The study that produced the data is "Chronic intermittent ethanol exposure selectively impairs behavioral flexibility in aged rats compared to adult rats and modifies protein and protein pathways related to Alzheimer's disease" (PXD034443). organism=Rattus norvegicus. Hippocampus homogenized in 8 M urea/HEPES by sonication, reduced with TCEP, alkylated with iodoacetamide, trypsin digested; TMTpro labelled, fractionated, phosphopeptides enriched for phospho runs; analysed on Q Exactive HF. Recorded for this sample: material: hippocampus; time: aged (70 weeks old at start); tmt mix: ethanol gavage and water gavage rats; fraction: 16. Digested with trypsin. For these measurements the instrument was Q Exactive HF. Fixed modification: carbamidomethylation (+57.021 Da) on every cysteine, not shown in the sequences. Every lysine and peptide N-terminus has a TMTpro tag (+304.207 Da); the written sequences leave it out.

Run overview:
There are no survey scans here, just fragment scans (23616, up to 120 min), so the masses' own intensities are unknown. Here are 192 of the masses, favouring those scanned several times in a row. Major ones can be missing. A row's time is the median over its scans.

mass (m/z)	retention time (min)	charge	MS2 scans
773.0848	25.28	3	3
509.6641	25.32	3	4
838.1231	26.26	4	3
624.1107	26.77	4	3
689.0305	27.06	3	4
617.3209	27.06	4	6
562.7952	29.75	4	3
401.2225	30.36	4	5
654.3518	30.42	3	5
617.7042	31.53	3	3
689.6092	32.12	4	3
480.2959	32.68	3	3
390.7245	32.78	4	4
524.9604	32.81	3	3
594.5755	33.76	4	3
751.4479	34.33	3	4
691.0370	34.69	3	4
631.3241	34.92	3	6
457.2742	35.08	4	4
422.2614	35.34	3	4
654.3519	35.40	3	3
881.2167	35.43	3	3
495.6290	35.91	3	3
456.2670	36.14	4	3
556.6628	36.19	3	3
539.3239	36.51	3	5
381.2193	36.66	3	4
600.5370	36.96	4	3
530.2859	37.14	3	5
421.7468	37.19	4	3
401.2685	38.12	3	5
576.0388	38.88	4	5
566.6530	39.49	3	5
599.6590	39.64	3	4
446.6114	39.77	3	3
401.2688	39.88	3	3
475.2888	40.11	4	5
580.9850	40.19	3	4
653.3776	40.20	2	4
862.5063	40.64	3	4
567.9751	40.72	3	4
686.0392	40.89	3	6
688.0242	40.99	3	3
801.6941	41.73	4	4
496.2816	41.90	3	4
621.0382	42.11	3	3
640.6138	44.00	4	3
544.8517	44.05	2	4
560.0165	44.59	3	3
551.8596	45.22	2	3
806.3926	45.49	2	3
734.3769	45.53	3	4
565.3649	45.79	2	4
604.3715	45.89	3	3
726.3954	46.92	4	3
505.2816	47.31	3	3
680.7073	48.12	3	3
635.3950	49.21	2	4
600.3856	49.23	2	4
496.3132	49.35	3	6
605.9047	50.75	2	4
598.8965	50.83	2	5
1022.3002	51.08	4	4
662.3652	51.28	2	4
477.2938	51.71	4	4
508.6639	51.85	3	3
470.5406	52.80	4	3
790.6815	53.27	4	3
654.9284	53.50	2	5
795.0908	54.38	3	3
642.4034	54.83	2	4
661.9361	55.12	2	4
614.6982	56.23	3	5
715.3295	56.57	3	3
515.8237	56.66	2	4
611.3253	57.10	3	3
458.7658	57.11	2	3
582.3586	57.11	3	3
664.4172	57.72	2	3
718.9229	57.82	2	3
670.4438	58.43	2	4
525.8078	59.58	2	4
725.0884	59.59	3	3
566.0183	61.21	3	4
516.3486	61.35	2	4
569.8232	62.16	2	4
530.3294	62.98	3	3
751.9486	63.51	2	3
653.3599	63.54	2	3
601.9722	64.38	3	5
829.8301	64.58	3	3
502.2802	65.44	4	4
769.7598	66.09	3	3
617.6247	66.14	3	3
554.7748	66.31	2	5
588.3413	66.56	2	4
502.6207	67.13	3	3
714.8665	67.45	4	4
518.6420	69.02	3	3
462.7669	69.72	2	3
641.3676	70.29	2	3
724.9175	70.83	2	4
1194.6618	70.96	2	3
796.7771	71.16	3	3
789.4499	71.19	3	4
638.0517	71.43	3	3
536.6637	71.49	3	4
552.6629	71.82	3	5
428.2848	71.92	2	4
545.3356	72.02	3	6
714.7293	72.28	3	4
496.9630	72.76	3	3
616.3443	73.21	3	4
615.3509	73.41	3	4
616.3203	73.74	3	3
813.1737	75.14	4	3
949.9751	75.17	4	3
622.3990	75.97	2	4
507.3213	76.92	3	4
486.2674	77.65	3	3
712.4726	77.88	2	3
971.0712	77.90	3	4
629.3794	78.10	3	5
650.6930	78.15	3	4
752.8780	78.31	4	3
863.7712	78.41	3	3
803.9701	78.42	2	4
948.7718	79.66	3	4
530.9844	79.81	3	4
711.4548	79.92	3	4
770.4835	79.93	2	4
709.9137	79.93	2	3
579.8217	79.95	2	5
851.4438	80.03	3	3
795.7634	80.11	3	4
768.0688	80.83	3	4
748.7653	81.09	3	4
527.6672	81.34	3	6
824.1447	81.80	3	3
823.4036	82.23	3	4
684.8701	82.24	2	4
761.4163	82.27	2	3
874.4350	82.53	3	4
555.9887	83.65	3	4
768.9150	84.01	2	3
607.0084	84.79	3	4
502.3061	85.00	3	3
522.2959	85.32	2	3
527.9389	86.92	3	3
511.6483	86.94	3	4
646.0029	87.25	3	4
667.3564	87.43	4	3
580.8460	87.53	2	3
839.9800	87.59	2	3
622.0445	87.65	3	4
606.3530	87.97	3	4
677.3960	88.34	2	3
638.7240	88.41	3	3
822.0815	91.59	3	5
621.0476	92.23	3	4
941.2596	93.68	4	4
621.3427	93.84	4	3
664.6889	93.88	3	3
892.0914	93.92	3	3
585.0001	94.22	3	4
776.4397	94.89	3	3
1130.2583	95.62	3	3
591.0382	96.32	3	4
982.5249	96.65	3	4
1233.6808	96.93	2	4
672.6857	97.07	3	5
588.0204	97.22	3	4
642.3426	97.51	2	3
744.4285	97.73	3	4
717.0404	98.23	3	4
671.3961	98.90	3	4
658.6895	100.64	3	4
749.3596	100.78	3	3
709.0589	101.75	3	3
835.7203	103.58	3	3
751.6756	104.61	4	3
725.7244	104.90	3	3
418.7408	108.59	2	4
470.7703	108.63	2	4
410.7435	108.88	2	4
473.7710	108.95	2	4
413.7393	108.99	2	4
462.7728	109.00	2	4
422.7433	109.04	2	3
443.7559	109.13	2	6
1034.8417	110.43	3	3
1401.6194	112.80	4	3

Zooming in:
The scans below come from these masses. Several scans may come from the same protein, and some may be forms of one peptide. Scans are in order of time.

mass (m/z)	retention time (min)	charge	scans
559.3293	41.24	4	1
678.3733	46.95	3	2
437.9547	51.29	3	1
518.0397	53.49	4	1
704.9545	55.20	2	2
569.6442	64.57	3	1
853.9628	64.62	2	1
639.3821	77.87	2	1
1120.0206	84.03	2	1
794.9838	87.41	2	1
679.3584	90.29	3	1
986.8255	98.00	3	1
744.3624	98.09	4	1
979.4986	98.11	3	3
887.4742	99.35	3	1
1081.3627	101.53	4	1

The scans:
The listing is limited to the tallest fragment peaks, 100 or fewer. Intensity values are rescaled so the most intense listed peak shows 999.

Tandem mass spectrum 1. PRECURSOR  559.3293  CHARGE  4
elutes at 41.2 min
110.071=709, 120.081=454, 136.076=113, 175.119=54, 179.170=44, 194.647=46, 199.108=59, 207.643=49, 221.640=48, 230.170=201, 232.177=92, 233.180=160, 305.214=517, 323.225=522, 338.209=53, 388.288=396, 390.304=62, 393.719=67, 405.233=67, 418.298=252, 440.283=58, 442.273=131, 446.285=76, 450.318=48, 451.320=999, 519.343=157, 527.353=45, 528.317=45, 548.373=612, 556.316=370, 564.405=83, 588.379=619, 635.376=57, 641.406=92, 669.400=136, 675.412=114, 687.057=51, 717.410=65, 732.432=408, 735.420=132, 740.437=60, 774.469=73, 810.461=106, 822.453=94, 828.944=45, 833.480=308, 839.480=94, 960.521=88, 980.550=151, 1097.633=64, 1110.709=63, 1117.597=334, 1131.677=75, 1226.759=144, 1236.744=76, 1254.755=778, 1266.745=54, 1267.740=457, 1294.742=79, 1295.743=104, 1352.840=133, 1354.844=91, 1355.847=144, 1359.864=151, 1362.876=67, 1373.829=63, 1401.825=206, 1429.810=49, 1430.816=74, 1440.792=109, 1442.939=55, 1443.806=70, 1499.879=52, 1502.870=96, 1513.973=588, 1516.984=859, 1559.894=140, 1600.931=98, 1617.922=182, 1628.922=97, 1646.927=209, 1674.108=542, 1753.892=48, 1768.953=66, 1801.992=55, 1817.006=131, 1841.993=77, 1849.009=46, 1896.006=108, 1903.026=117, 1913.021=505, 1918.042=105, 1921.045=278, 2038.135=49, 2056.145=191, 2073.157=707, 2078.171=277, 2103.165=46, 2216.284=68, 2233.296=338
Possible sequences:
1) LTDTSKFTGSHK (confidence 0.99)
Interpreted peaks:
110.071 → imm. H
120.081 → imm. F
305.214 → tag ion
338.209 → y3^2
390.304 → a1
418.298 → b1
451.320 → y1
519.343 → b2
588.379 → y2
675.412 → y3
717.410 → b4-18
732.432 → y4
735.420 → b4
822.453 → b5
833.480 → y5
980.550 → y6
1226.759 → a6
1236.744 → b6-18
1254.755 → b6
1373.829 → a7
1401.825 → b7
1499.879 → y8
1502.870 → b8
1559.894 → b9
1600.931 → y9
1628.922 → b10-18
1646.927 → b10
1817.006 → y11

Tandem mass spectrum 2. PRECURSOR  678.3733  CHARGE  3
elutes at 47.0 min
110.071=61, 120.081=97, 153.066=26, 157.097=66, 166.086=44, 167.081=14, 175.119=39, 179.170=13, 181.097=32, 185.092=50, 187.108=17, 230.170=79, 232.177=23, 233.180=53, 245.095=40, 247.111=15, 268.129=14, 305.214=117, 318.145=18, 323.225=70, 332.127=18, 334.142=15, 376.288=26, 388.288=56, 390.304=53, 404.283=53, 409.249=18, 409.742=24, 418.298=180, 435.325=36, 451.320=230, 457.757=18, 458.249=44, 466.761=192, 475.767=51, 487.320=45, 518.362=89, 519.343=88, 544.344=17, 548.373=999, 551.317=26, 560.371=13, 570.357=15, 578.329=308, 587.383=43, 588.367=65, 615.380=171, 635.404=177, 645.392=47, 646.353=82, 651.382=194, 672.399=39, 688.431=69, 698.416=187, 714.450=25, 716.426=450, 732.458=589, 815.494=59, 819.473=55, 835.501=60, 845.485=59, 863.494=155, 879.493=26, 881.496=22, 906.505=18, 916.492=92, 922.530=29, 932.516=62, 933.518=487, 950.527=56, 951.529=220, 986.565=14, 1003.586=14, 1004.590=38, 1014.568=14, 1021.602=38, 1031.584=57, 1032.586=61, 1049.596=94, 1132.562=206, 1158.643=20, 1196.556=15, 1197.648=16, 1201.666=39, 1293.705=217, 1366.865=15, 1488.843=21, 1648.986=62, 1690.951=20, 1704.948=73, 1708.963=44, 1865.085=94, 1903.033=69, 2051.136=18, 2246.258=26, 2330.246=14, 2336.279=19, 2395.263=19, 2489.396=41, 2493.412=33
Possible sequences: none found

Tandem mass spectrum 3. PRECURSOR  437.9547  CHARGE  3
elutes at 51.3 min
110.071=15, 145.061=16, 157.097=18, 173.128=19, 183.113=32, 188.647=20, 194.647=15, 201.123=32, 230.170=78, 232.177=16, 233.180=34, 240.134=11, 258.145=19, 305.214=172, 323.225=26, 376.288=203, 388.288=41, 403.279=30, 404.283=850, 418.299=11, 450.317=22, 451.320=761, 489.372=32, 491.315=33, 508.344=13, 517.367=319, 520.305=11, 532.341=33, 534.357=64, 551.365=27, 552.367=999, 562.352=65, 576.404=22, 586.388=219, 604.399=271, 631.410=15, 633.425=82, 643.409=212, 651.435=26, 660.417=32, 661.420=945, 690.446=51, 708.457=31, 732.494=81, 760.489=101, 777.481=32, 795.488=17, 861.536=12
Possible sequences:
1) VISGVTK (confidence 0.99)
Interpreted peaks:
145.061 → int. SG
157.097 → int. GV
173.128 → int. IS-28
183.113 → int. IS-18
201.123 → int. IS
240.134 → int. ISG-18
258.145 → int. ISG
305.214 → tag ion
376.288 → a1
404.283 → b1
451.320 → y1
489.372 → a2
517.367 → b2
534.357 → y2-18
552.367 → y2
576.404 → a3
586.388 → b3-18
604.399 → b3
633.425 → y3-18
643.409 → b4-18
651.435 → y3
661.420 → b4
690.446 → y4-18
708.457 → y4
732.494 → a5
760.489 → b5
777.481 → y5-18
795.488 → y5
861.536 → b6

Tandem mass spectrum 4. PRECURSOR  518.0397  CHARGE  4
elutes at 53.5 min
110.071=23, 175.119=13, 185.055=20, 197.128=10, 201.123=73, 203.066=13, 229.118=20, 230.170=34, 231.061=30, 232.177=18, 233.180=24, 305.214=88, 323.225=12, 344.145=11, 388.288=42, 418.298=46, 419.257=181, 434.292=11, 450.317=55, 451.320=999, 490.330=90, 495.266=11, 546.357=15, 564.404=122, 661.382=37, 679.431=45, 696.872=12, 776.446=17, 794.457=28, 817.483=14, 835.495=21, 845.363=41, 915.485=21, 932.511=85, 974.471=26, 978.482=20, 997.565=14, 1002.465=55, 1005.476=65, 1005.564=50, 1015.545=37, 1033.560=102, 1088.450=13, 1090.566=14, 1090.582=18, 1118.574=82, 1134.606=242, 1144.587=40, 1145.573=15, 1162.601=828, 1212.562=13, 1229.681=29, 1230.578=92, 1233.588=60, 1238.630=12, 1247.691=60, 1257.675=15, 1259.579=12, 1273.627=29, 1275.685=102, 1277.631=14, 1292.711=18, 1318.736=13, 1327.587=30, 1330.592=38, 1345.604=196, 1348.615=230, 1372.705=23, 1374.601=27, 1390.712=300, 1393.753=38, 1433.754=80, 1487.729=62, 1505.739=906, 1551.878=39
Possible sequences:
1) LQDRDTEIDDLK (confidence 0.99)
Interpreted peaks:
201.123 → int. ID-28
203.066 → int. DD-28
229.118 → int. ID
231.061 → int. DD
305.214 → tag ion
344.145 → int. IDD
418.298 → b1
434.292 → y1-17
451.320 → y1
546.357 → b2
564.404 → y2
661.382 → b3
679.431 → y3
776.446 → y4-18
794.457 → y4
817.483 → b4
915.485 → b5-17
932.511 → b5
1005.564 → a6
1015.545 → b6-18
1033.560 → b6
1134.606 → a7
1144.587 → b7-18
1145.573 → b7-17
1162.601 → b7
1247.691 → a8
1257.675 → b8-18
1275.685 → b8
1372.705 → b9-18
1390.712 → b9
1487.729 → b10-18
1505.739 → b10

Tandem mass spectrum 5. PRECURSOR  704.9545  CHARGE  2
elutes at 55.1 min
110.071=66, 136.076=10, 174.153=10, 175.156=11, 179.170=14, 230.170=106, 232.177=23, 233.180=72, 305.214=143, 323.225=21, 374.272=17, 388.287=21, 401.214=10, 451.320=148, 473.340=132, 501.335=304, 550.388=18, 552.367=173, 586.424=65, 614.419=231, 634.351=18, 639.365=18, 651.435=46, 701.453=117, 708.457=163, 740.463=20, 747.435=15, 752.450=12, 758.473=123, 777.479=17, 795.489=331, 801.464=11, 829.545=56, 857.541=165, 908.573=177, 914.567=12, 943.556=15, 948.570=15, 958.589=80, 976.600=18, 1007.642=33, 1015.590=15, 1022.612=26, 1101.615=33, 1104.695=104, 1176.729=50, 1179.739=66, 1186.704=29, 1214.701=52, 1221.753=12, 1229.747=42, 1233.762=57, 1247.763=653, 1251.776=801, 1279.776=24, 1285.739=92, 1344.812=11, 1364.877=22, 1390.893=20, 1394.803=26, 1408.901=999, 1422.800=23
Compared with scan 3, this peptide measures about 97.05 Da heavier. The peaks in common include scan 3's y1, y2, y3, y4 and y5. Moved by the same mass: that scan's b1 to 501.335 (b2 here), b2 to 614.419 (b3 here), b3 to 701.453 (b4 here), b4 to 758.473 (b5 here), b5 to 857.541 (b6 here).
Possible sequences:
1) PVISGVTK (confidence 0.99)
Interpreted peaks:
305.214 → tag ion
374.272 → a1
451.320 → y1
473.340 → a2
501.335 → b2
552.367 → y2
586.424 → a3
614.419 → b3
651.435 → y3
701.453 → b4
708.457 → y4
740.463 → b5-18
758.473 → b5
777.479 → y5-18
795.489 → y5
829.545 → a6
857.541 → b6
908.573 → y6
958.589 → b7
1007.642 → y7
1408.901 → precursor

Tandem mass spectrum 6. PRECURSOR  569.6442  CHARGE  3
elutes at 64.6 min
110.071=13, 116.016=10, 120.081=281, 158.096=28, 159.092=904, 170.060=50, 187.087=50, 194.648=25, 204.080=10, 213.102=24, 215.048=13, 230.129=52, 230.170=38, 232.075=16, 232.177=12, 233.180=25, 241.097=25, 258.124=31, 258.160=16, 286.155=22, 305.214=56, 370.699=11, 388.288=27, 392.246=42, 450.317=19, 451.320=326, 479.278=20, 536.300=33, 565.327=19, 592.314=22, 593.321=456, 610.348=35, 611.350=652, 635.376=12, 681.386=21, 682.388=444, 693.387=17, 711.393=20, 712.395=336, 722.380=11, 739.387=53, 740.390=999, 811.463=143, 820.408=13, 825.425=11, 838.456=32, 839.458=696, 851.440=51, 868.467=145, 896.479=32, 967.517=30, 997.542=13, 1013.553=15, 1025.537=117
Possible sequences:
1) SSGGFVWACK (confidence 0.99)
Interpreted peaks:
120.081 → imm. F
159.092 → imm. W
204.080 → int. AC-28
230.129 → int. WA-28
232.075 → int. AC
258.124 → int. WA
258.160 → int. VW-28
286.155 → int. VW
305.214 → tag ion
392.246 → b1
451.320 → y1
479.278 → b2
536.300 → b3
565.327 → a4
593.321 → b4
611.350 → y2
682.388 → y3
712.395 → a5
722.380 → b5-18
740.390 → b5
811.463 → a6
839.458 → b6
851.440 → y4-17
868.467 → y4
997.542 → a7
1025.537 → b7

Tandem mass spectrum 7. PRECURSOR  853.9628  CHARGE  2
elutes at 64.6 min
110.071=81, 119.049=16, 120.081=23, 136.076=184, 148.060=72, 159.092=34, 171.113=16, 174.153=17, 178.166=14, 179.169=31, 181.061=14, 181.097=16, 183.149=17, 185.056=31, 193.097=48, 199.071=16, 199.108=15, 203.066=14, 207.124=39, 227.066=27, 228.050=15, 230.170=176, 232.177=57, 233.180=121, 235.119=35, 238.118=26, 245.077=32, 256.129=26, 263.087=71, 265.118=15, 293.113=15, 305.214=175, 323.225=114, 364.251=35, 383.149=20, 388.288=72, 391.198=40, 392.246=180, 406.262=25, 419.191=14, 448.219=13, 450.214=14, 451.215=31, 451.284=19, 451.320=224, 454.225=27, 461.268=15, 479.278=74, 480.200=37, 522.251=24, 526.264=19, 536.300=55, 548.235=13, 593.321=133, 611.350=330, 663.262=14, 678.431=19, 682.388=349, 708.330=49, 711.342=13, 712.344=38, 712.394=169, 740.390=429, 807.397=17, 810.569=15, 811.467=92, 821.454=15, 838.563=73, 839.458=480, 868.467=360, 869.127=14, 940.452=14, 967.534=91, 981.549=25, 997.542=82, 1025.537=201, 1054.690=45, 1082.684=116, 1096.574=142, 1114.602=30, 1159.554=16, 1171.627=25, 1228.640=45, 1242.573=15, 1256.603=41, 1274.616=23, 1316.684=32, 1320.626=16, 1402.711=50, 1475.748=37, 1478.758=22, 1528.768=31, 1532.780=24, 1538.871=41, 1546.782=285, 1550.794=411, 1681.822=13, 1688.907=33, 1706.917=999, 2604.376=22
Same neutral mass as scan 6, at another charge and at about the same time. Recurring here: that scan's b4, b5, b6, b7, y1, y2, y3 and y4.
Possible sequences:
1) SSGGFVWACK (confidence 0.99)
Interpreted peaks:
120.081 → imm. F
159.092 → imm. W
305.214 → tag ion
364.251 → a1
392.246 → b1
451.284 → a2
451.320 → y1
461.268 → b2-18
479.278 → b2
536.300 → b3
593.321 → b4
611.350 → y2
682.388 → y3
712.394 → a5
740.390 → b5
811.467 → a6
821.454 → b6-18
839.458 → b6
868.467 → y4
967.534 → y5
997.542 → a7
1025.537 → b7
1096.574 → b8
1114.602 → y6
1171.627 → y7
1228.640 → y8
1256.603 → b9
1706.917 → precursor

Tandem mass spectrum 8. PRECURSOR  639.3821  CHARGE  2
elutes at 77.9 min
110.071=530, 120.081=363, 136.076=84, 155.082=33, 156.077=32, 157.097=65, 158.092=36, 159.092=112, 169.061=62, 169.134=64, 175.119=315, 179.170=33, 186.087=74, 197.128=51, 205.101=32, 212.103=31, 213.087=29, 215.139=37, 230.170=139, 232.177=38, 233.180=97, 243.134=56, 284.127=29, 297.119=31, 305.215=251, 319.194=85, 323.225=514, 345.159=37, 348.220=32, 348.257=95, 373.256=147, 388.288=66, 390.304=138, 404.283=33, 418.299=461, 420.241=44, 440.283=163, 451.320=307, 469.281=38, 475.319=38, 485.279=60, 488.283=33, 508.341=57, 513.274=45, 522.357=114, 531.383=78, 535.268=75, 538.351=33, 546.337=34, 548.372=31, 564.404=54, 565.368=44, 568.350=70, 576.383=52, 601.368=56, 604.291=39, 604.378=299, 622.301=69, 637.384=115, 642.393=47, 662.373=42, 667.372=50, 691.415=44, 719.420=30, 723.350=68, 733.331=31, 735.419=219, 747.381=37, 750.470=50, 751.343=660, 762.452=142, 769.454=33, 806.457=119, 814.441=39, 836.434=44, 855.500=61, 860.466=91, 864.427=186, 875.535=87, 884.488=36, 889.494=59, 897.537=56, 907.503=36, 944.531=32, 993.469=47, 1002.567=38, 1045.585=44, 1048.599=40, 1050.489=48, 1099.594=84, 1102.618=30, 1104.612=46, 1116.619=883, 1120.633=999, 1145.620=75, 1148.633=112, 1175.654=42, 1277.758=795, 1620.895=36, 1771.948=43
Possible sequences:
1) ILCALVER (confidence 0.90)
Interpreted peaks:
158.092 → y1-17
175.119 → y1
305.215 → tag ion
390.304 → a1
418.299 → b1
531.383 → b2
691.415 → b3
747.381 → y6
762.452 → b4
860.466 → y7
875.535 → b5
1277.758 → precursor

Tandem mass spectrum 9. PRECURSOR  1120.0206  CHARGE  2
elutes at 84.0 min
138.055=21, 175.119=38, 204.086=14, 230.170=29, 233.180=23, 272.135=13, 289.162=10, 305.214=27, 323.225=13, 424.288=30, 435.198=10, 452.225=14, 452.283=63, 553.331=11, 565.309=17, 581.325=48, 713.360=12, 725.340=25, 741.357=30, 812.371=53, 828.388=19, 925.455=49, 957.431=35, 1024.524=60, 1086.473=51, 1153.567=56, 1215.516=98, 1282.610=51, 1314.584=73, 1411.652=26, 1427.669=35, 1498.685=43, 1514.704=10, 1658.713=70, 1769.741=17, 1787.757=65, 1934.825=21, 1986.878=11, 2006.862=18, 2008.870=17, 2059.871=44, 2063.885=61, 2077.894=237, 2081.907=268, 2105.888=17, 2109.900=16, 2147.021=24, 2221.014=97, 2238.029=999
Possible sequences:
1) FECSEEEVLSCLYNR (confidence 0.99)
Interpreted peaks:
175.119 → y1
272.135 → y2-17
289.162 → y2
305.214 → tag ion
424.288 → a1
435.198 → y3-17
452.225 → y3
452.283 → b1
553.331 → a2
565.309 → y4
581.325 → b2
713.360 → a3
725.340 → y5
741.357 → b3
812.371 → y6
828.388 → b4
925.455 → y7
957.431 → b5
1024.524 → y8
1086.473 → b6
1153.567 → y9
1215.516 → b7
1282.610 → y10
1314.584 → b8
1411.652 → y11
1427.669 → b9
1498.685 → y12
1514.704 → b10
1658.713 → y13
1769.741 → y14-18
1787.757 → y14

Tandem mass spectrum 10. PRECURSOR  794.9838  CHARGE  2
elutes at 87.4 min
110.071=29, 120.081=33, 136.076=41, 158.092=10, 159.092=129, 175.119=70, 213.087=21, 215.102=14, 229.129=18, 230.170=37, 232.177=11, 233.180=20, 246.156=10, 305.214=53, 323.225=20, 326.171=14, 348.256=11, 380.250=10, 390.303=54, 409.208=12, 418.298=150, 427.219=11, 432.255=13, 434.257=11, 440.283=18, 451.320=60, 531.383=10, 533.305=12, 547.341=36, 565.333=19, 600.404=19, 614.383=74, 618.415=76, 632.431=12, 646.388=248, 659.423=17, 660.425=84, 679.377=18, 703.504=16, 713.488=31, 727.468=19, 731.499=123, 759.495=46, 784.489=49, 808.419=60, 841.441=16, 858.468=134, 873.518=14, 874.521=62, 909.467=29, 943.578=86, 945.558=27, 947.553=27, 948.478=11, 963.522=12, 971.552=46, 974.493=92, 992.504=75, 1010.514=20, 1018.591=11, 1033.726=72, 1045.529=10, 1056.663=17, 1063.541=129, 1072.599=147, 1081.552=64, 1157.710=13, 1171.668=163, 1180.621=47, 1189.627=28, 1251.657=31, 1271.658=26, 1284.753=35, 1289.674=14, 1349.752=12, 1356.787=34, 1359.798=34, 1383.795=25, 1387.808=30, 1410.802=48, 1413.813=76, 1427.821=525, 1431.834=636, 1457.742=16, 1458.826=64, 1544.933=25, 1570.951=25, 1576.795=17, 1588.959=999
Possible sequences:
1) LVTLPDITSVAR (confidence 0.99)
Interpreted peaks:
158.092 → y1-17
175.119 → y1
229.129 → y2-17
246.156 → y2
305.214 → tag ion
326.171 → int. LPD
390.303 → a1
418.298 → b1
427.219 → int. TLPD
432.255 → y4
533.305 → y5
600.404 → b3-18
618.415 → b3
646.388 → y6
703.504 → a4
713.488 → b4-18
731.499 → b4
841.441 → y8-17
858.468 → y8
943.578 → b6
971.552 → y9
1056.663 → b7
1072.599 → y10
1157.710 → b8
1171.668 → y11
1588.959 → precursor
Further peaks fit a co-eluting peptide: LM(ox)NETTAVALAYGIYK (3+), giving y1 451.320, b2 565.333, y2 614.383, b3 679.377, y3 727.468, y4 784.489, b4 808.419, b5 909.467, y5 947.553, b6 1010.514, y6 1018.591, b7 1081.552, b8 1180.621, b9 1251.657

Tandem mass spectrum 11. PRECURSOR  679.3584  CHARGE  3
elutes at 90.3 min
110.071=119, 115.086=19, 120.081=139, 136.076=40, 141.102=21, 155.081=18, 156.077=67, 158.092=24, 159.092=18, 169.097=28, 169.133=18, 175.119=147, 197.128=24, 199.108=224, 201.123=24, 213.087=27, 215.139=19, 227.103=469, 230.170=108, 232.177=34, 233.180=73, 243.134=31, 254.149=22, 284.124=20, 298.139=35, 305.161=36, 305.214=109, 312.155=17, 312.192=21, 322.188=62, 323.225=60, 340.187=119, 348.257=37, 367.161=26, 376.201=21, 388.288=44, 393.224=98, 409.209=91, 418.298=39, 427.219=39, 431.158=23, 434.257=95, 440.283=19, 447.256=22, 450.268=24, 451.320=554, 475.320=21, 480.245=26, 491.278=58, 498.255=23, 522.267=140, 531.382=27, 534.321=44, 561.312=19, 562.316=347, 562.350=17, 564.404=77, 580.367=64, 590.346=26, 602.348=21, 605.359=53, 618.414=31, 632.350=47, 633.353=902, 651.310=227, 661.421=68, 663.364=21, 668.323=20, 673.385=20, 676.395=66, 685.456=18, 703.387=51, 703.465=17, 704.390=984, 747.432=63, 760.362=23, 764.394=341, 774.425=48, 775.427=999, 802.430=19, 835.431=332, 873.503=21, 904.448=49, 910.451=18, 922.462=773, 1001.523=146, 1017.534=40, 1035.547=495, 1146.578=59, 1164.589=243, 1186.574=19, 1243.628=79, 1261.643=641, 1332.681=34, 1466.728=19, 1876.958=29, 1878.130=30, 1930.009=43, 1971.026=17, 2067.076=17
Possible sequences:
1) EGAAAAPELSALEEAFR (confidence 0.99)
Interpreted peaks:
120.081 → imm. F
141.102 → int. AP-28
158.092 → y1-17
169.097 → int. AP
175.119 → y1
199.108 → int. PE-28
201.123 → int. LS
215.139 → int. EL-28
227.103 → int. PE
243.134 → int. EL
298.139 → int. APE
305.161 → y2-17
305.214 → tag ion
322.188 → y2
340.187 → int. PEL
376.201 → y3-17
393.224 → y3
427.219 → int. PELS
434.257 → b1
491.278 → b2
498.255 → int. PELSA
522.267 → y4
534.321 → a3
562.316 → b3
605.359 → a4
633.353 → b4
651.310 → y5
676.395 → a5
704.390 → b5
747.432 → a6
764.394 → y6
775.427 → b6
835.431 → y7
904.448 → y8-18
922.462 → y8
1001.523 → b8
1017.534 → y9-18
1035.547 → y9
1146.578 → y10-18
1164.589 → y10
1243.628 → y11-18
1261.643 → y11
1332.681 → y12

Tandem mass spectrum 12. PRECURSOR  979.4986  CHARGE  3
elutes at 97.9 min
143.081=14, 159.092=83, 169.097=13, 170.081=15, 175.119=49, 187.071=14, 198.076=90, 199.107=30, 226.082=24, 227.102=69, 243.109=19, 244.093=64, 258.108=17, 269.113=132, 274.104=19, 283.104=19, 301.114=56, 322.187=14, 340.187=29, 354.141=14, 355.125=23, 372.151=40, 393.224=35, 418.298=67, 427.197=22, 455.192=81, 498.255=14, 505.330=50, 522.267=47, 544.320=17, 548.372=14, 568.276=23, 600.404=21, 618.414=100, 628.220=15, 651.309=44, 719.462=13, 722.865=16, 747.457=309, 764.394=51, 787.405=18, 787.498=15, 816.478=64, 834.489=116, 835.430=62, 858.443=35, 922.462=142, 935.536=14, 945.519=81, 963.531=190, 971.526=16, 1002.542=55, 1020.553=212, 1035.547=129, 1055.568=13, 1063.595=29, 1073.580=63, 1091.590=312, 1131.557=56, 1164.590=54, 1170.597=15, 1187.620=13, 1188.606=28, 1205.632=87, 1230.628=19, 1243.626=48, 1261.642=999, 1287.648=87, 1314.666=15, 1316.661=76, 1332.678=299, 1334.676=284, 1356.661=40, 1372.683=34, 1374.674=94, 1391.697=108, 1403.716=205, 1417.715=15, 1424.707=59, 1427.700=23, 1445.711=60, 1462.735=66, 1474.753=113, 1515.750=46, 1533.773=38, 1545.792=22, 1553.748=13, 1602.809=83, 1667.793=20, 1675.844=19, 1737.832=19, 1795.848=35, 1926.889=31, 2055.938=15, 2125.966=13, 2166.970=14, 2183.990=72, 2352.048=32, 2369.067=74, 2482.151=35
Relative to scan 11, the neutral mass is about 900.42 Da heavier. The peaks in common include scan 11's y5, y6, y7, y8, y9, y10, y11 and y12. Shifted by that mass: that scan's b1 to 1334.676 (b10 here), b2 to 1391.697 (b11 here), b3 to 1462.735 (b12 here), b4 to 1533.773 (b13 here), b6 to 1675.844 (b15 here).
Possible sequences:
1) LSLESEGANEGAAAAPELSALEEAFR (confidence 0.99)
Interpreted peaks:
143.081 → int. AA
169.097 → int. AP
175.119 → y1
187.071 → int. EG
199.107 → int. PE-28
226.082 → int. NE-18
227.102 → int. PE
243.109 → int. GAN
244.093 → int. NE
258.108 → int. EGA
274.104 → int. SEG
283.104 → int. NEG-18
301.114 → int. NEG
322.187 → y2
340.187 → int. PEL
372.151 → int. EGAN
393.224 → y3
418.298 → b1
498.255 → int. PELSA
505.330 → b2
522.267 → y4
600.404 → b3-18
618.414 → b3
651.309 → y5
719.462 → a4
747.457 → b4
764.394 → y6
816.478 → b5-18
834.489 → b5
835.430 → y7
922.462 → y8
935.536 → a6
945.519 → b6-18
963.531 → b6
1002.542 → b7-18
1020.553 → b7
1035.547 → y9
1063.595 → a8
1073.580 → b8-18
1091.590 → b8
1164.590 → y10
1187.620 → b9-18
1188.606 → b9-17
1205.632 → b9
1243.626 → y11-18
1261.642 → y11
1314.666 → y12-18
1316.661 → b10-18
1332.678 → y12
1334.676 → b10
1374.674 → b11-17
1391.697 → b11
1403.716 → y13
1445.711 → b12-17
1462.735 → b12
1474.753 → y14
1515.750 → b13-18
1533.773 → b13
1545.792 → y15
1602.809 → y16
1675.844 → b15

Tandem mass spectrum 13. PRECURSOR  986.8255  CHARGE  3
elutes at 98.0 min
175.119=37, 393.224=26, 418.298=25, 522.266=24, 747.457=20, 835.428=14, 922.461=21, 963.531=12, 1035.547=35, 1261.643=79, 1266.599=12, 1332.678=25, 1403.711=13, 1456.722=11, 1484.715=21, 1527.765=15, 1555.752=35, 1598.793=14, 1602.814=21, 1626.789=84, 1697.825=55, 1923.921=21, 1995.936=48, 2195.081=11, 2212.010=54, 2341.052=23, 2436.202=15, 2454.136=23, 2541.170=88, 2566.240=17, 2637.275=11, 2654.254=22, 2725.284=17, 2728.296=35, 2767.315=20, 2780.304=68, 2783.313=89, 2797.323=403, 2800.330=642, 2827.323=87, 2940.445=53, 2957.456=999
Compared with scan 12, the neutral mass is about 21.98 Da heavier. The peaks in common include that scan's y4, y7, y8, y9, y11, y12, y13 and y16. Shifted by that mass: that scan's b12 to 1484.715, b13 to 1555.752, b15 to 1697.825.
Possible sequences:
1) LSLESEGANEGAAAAPELSALEEAFR and a sodium ion in place of a proton (+21.982 Da), position not fixed by the fragments (confidence 0.90)
Interpreted peaks:
175.119 → y1
393.224 → y3
418.298 → b1
522.266 → y4
747.457 → b4
835.428 → y7
922.461 → y8
963.531 → b6
1035.547 → y9
1261.643 → y11
1332.678 → y12
1403.711 → y13
1456.722 → a12
1484.715 → b12
1527.765 → y15-18
1555.752 → b13
1598.793 → a14
1602.814 → y16
1626.789 → b14
1697.825 → b15
1923.921 → b17
1995.936 → y20
2195.081 → b20
2212.010 → y22
2341.052 → y23
2454.136 → y24
2541.170 → y25
2566.240 → b23
2637.275 → b24
2767.315 → b25-17

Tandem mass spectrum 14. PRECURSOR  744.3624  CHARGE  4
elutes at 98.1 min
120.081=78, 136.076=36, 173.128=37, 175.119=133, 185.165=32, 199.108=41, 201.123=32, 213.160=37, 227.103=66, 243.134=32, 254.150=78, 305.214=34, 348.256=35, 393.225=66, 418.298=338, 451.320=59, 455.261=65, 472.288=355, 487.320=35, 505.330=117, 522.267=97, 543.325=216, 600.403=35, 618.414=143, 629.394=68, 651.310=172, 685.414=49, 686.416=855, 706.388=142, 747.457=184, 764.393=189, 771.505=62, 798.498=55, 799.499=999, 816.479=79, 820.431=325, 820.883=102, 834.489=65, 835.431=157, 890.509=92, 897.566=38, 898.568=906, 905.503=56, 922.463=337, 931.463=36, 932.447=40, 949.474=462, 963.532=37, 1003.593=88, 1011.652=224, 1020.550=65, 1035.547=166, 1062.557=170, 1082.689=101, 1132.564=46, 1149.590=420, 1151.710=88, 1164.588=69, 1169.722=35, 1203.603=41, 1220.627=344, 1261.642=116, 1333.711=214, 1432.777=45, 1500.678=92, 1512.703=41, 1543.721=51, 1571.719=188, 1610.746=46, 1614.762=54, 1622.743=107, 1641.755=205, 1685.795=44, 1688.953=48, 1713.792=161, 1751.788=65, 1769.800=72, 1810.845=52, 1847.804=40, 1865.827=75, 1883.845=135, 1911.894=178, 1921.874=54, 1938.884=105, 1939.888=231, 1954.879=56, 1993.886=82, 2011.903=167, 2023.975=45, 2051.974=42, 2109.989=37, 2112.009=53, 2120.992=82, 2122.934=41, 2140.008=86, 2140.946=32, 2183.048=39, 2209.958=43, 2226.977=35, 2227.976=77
Against scan 12, the neutral mass is about 37.95 Da heavier. Shared peaks include that scan's y4, y5, y6, y7, y8, y9, y10 and y11. Moved by the same mass: that scan's b12 to 1500.678, b13 to 1571.719, b15 to 1713.792.
Possible sequences:
1) LSLESEGANEGAAAAPELSALEEAFR with a calcium ion in place of two protons (+37.947 Da); the site is not settled (confidence 0.90)
Interpreted peaks:
120.081 → imm. F
175.119 → y1
305.214 → tag ion
393.225 → y3
418.298 → b1
487.320 → b2-18
505.330 → b2
522.267 → y4
600.403 → b3-18
618.414 → b3
651.310 → y5
747.457 → b4
764.393 → y6
816.479 → b5-18
834.489 → b5
835.431 → y7
922.463 → y8
963.532 → b6
1020.550 → b7
1035.547 → y9
1164.588 → y10
1261.642 → y11
1500.678 → b12
1543.721 → a13
1571.719 → b13
1685.795 → a15
1713.792 → b15
1751.788 → y17-18
1769.800 → y17
1810.845 → b16
1865.827 → y18-18
1883.845 → y18
1911.894 → a17
1921.874 → b17-18
1939.888 → b17
1954.879 → y19
1993.886 → y20-18
2011.903 → y20
2112.009 → a19
2122.934 → y21-18
2140.008 → b19
2140.946 → y21
2209.958 → y22-18
2227.976 → y22

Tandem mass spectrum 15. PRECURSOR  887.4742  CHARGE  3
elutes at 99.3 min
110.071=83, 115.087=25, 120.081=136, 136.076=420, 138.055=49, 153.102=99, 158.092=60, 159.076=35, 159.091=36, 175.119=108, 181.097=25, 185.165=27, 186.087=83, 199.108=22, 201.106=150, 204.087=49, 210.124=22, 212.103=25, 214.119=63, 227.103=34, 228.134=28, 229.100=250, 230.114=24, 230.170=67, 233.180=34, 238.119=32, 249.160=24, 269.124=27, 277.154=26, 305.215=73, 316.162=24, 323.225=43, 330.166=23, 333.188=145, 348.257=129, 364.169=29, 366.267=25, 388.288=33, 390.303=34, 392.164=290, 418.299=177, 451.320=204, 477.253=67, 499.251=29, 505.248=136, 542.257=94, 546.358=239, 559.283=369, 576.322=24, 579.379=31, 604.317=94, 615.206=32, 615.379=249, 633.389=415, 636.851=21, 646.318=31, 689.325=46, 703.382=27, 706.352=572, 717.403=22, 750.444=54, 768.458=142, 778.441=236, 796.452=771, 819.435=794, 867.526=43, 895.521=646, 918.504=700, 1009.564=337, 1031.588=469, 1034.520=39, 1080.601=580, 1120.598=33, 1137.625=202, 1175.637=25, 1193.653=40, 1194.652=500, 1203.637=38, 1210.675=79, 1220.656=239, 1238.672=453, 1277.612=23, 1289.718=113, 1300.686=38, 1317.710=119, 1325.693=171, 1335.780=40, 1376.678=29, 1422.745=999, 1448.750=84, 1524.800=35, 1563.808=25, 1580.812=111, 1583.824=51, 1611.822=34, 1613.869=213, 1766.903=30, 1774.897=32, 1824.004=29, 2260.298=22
Possible sequences:
1) LQSYVNAGTPMYLVIFPEGTR (confidence 0.99)
Interpreted peaks:
120.081 → imm. F
136.076 → imm. Y
158.092 → y1-17
159.076 → int. GT
175.119 → y1
181.097 → int. TP-18
186.087 → int. NA
199.108 → int. TP
201.106 → int. PM-28
212.103 → int. AGT-18
214.119 → int. VN
227.103 → int. PE
229.100 → int. PM
230.114 → int. AGT
249.160 → int. YL-28
277.154 → int. YL
305.215 → tag ion
316.162 → y3-17
333.188 → y3
390.303 → a1
392.164 → int. PMY
418.299 → b1
505.248 → int. PMYL
542.257 → y5-17
546.358 → b2
559.283 → y5
604.317 → int. PMYLV
615.379 → b3-18
633.389 → b3
689.325 → y6-17
706.352 → y6
717.403 → int. PMYLVI
768.458 → a4
778.441 → b4-18
796.452 → b4
819.435 → y7
867.526 → a5
895.521 → b5
918.504 → y8
1009.564 → b6
1031.588 → y9
1080.601 → b7
1120.598 → b8-17
1137.625 → b8
1194.652 → y10
1210.675 → a9
1220.656 → b9-18
1238.672 → b9
1317.710 → b10-18
1325.693 → y11
1422.745 → y12
1448.750 → b11-18
1580.812 → y14
1611.822 → b12-18

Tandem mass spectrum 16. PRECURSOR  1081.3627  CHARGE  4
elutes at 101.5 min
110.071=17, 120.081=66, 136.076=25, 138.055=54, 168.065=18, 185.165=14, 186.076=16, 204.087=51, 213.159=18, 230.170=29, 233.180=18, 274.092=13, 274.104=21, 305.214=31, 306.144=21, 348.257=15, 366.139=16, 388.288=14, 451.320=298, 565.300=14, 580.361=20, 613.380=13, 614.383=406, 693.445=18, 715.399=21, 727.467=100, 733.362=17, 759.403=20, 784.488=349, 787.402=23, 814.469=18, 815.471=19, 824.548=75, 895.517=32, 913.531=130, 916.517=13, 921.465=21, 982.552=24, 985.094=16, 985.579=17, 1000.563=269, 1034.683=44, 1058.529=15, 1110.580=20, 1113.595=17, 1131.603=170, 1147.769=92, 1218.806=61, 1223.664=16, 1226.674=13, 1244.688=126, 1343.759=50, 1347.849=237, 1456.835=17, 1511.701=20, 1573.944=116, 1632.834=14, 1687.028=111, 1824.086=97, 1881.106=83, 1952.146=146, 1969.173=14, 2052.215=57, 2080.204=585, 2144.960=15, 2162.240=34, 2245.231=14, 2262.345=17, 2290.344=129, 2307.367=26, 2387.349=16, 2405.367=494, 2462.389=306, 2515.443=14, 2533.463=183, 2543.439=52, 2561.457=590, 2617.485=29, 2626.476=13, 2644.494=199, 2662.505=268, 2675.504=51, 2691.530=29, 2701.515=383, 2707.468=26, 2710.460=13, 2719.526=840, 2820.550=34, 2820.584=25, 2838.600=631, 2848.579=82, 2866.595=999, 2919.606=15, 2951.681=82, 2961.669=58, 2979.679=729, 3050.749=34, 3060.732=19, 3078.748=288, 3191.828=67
Possible sequences:
1) SKPIIAEPEIHGAQPLDGVTGFLVLMSEGLYK (confidence 0.99)
Interpreted peaks:
110.071 → imm. H
120.081 → imm. F
136.076 → imm. Y
185.165 → int. LV-28
213.159 → int. LV
274.104 → int. SEG
305.214 → tag ion
306.144 → int. TGF
451.320 → y1
614.383 → y2
727.467 → y3
784.488 → y4
824.548 → b2
895.517 → y5-18
913.531 → y5
982.552 → y6-18
1000.563 → y6
1034.683 → b4
1113.595 → y7-18
1131.603 → y7
1147.769 → b5
1218.806 → b6
1226.674 → y8-18
1244.688 → y8
1343.759 → y9
1347.849 → b7
1456.835 → y10
1573.944 → b9
1687.028 → b10
1824.086 → b11
1881.106 → b12
1952.146 → b13
2052.215 → a14
2080.204 → b14
2262.345 → a16
2290.344 → b16
2387.349 → b17-18
2405.367 → b17
2462.389 → b18
2533.463 → a19
2543.439 → b19-18
2561.457 → b19
2644.494 → b20-18
2662.505 → b20
2691.530 → a21
2701.515 → b21-18
2719.526 → b21
2838.600 → a22
2848.579 → b22-18
2866.595 → b22
2951.681 → a23
2961.669 → b23-18
2979.679 → b23
3050.749 → a24
3060.732 → b24-18
3078.748 → b24
3191.828 → b25

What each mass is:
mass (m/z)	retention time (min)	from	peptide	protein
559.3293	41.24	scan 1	LTDTSKFTGSHK	Tppp
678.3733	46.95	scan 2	not assigned	-
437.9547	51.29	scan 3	VISGVTK	Tppp
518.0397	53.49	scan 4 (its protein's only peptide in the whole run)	LQDRDTEIDDLK	Snph (rests on one peptide)
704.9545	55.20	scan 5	PVISGVTK	Tppp
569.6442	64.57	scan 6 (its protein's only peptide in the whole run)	SSGGFVWACK	Idh2 (rests on one peptide)
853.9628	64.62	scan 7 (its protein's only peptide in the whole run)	SSGGFVWACK	Idh2 (rests on one peptide)
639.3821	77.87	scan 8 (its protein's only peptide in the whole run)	ILCALVER	Tmem168 (rests on one peptide)
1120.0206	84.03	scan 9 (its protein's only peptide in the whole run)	FECSEEEVLSCLYNR	Prkaa1 (rests on one peptide)
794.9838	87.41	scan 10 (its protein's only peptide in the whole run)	LVTLPDITSVAR	Sdsl (rests on one peptide)
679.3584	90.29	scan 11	EGAAAAPELSALEEAFR	Tppp
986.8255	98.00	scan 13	LSLESEGANEGAAAAPELSALEEAFR, carrying a sodium ion in place of a proton (+21.982 Da) at an undetermined site	Tppp
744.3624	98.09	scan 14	LSLESEGANEGAAAAPELSALEEAFR, carrying a calcium ion in place of two protons (+37.947 Da) at an undetermined site	Tppp
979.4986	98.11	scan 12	LSLESEGANEGAAAAPELSALEEAFR	Tppp
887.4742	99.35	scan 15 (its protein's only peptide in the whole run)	LQSYVNAGTPMYLVIFPEGTR	Agpat5 (rests on one peptide)
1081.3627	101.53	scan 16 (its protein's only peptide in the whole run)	SKPIIAEPEIHGAQPLDGVTGFLVLMSEGLYK	Tab1 (rests on one peptide)

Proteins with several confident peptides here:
- Scans 1, 3, 5, 11, 12, 13 and 14: 5 peptides of Tubulin polymerization-promoting protein (Tppp, D3ZQL7). These scans cover residues 30-55, 148-155 and 165-176 of its 218 residues.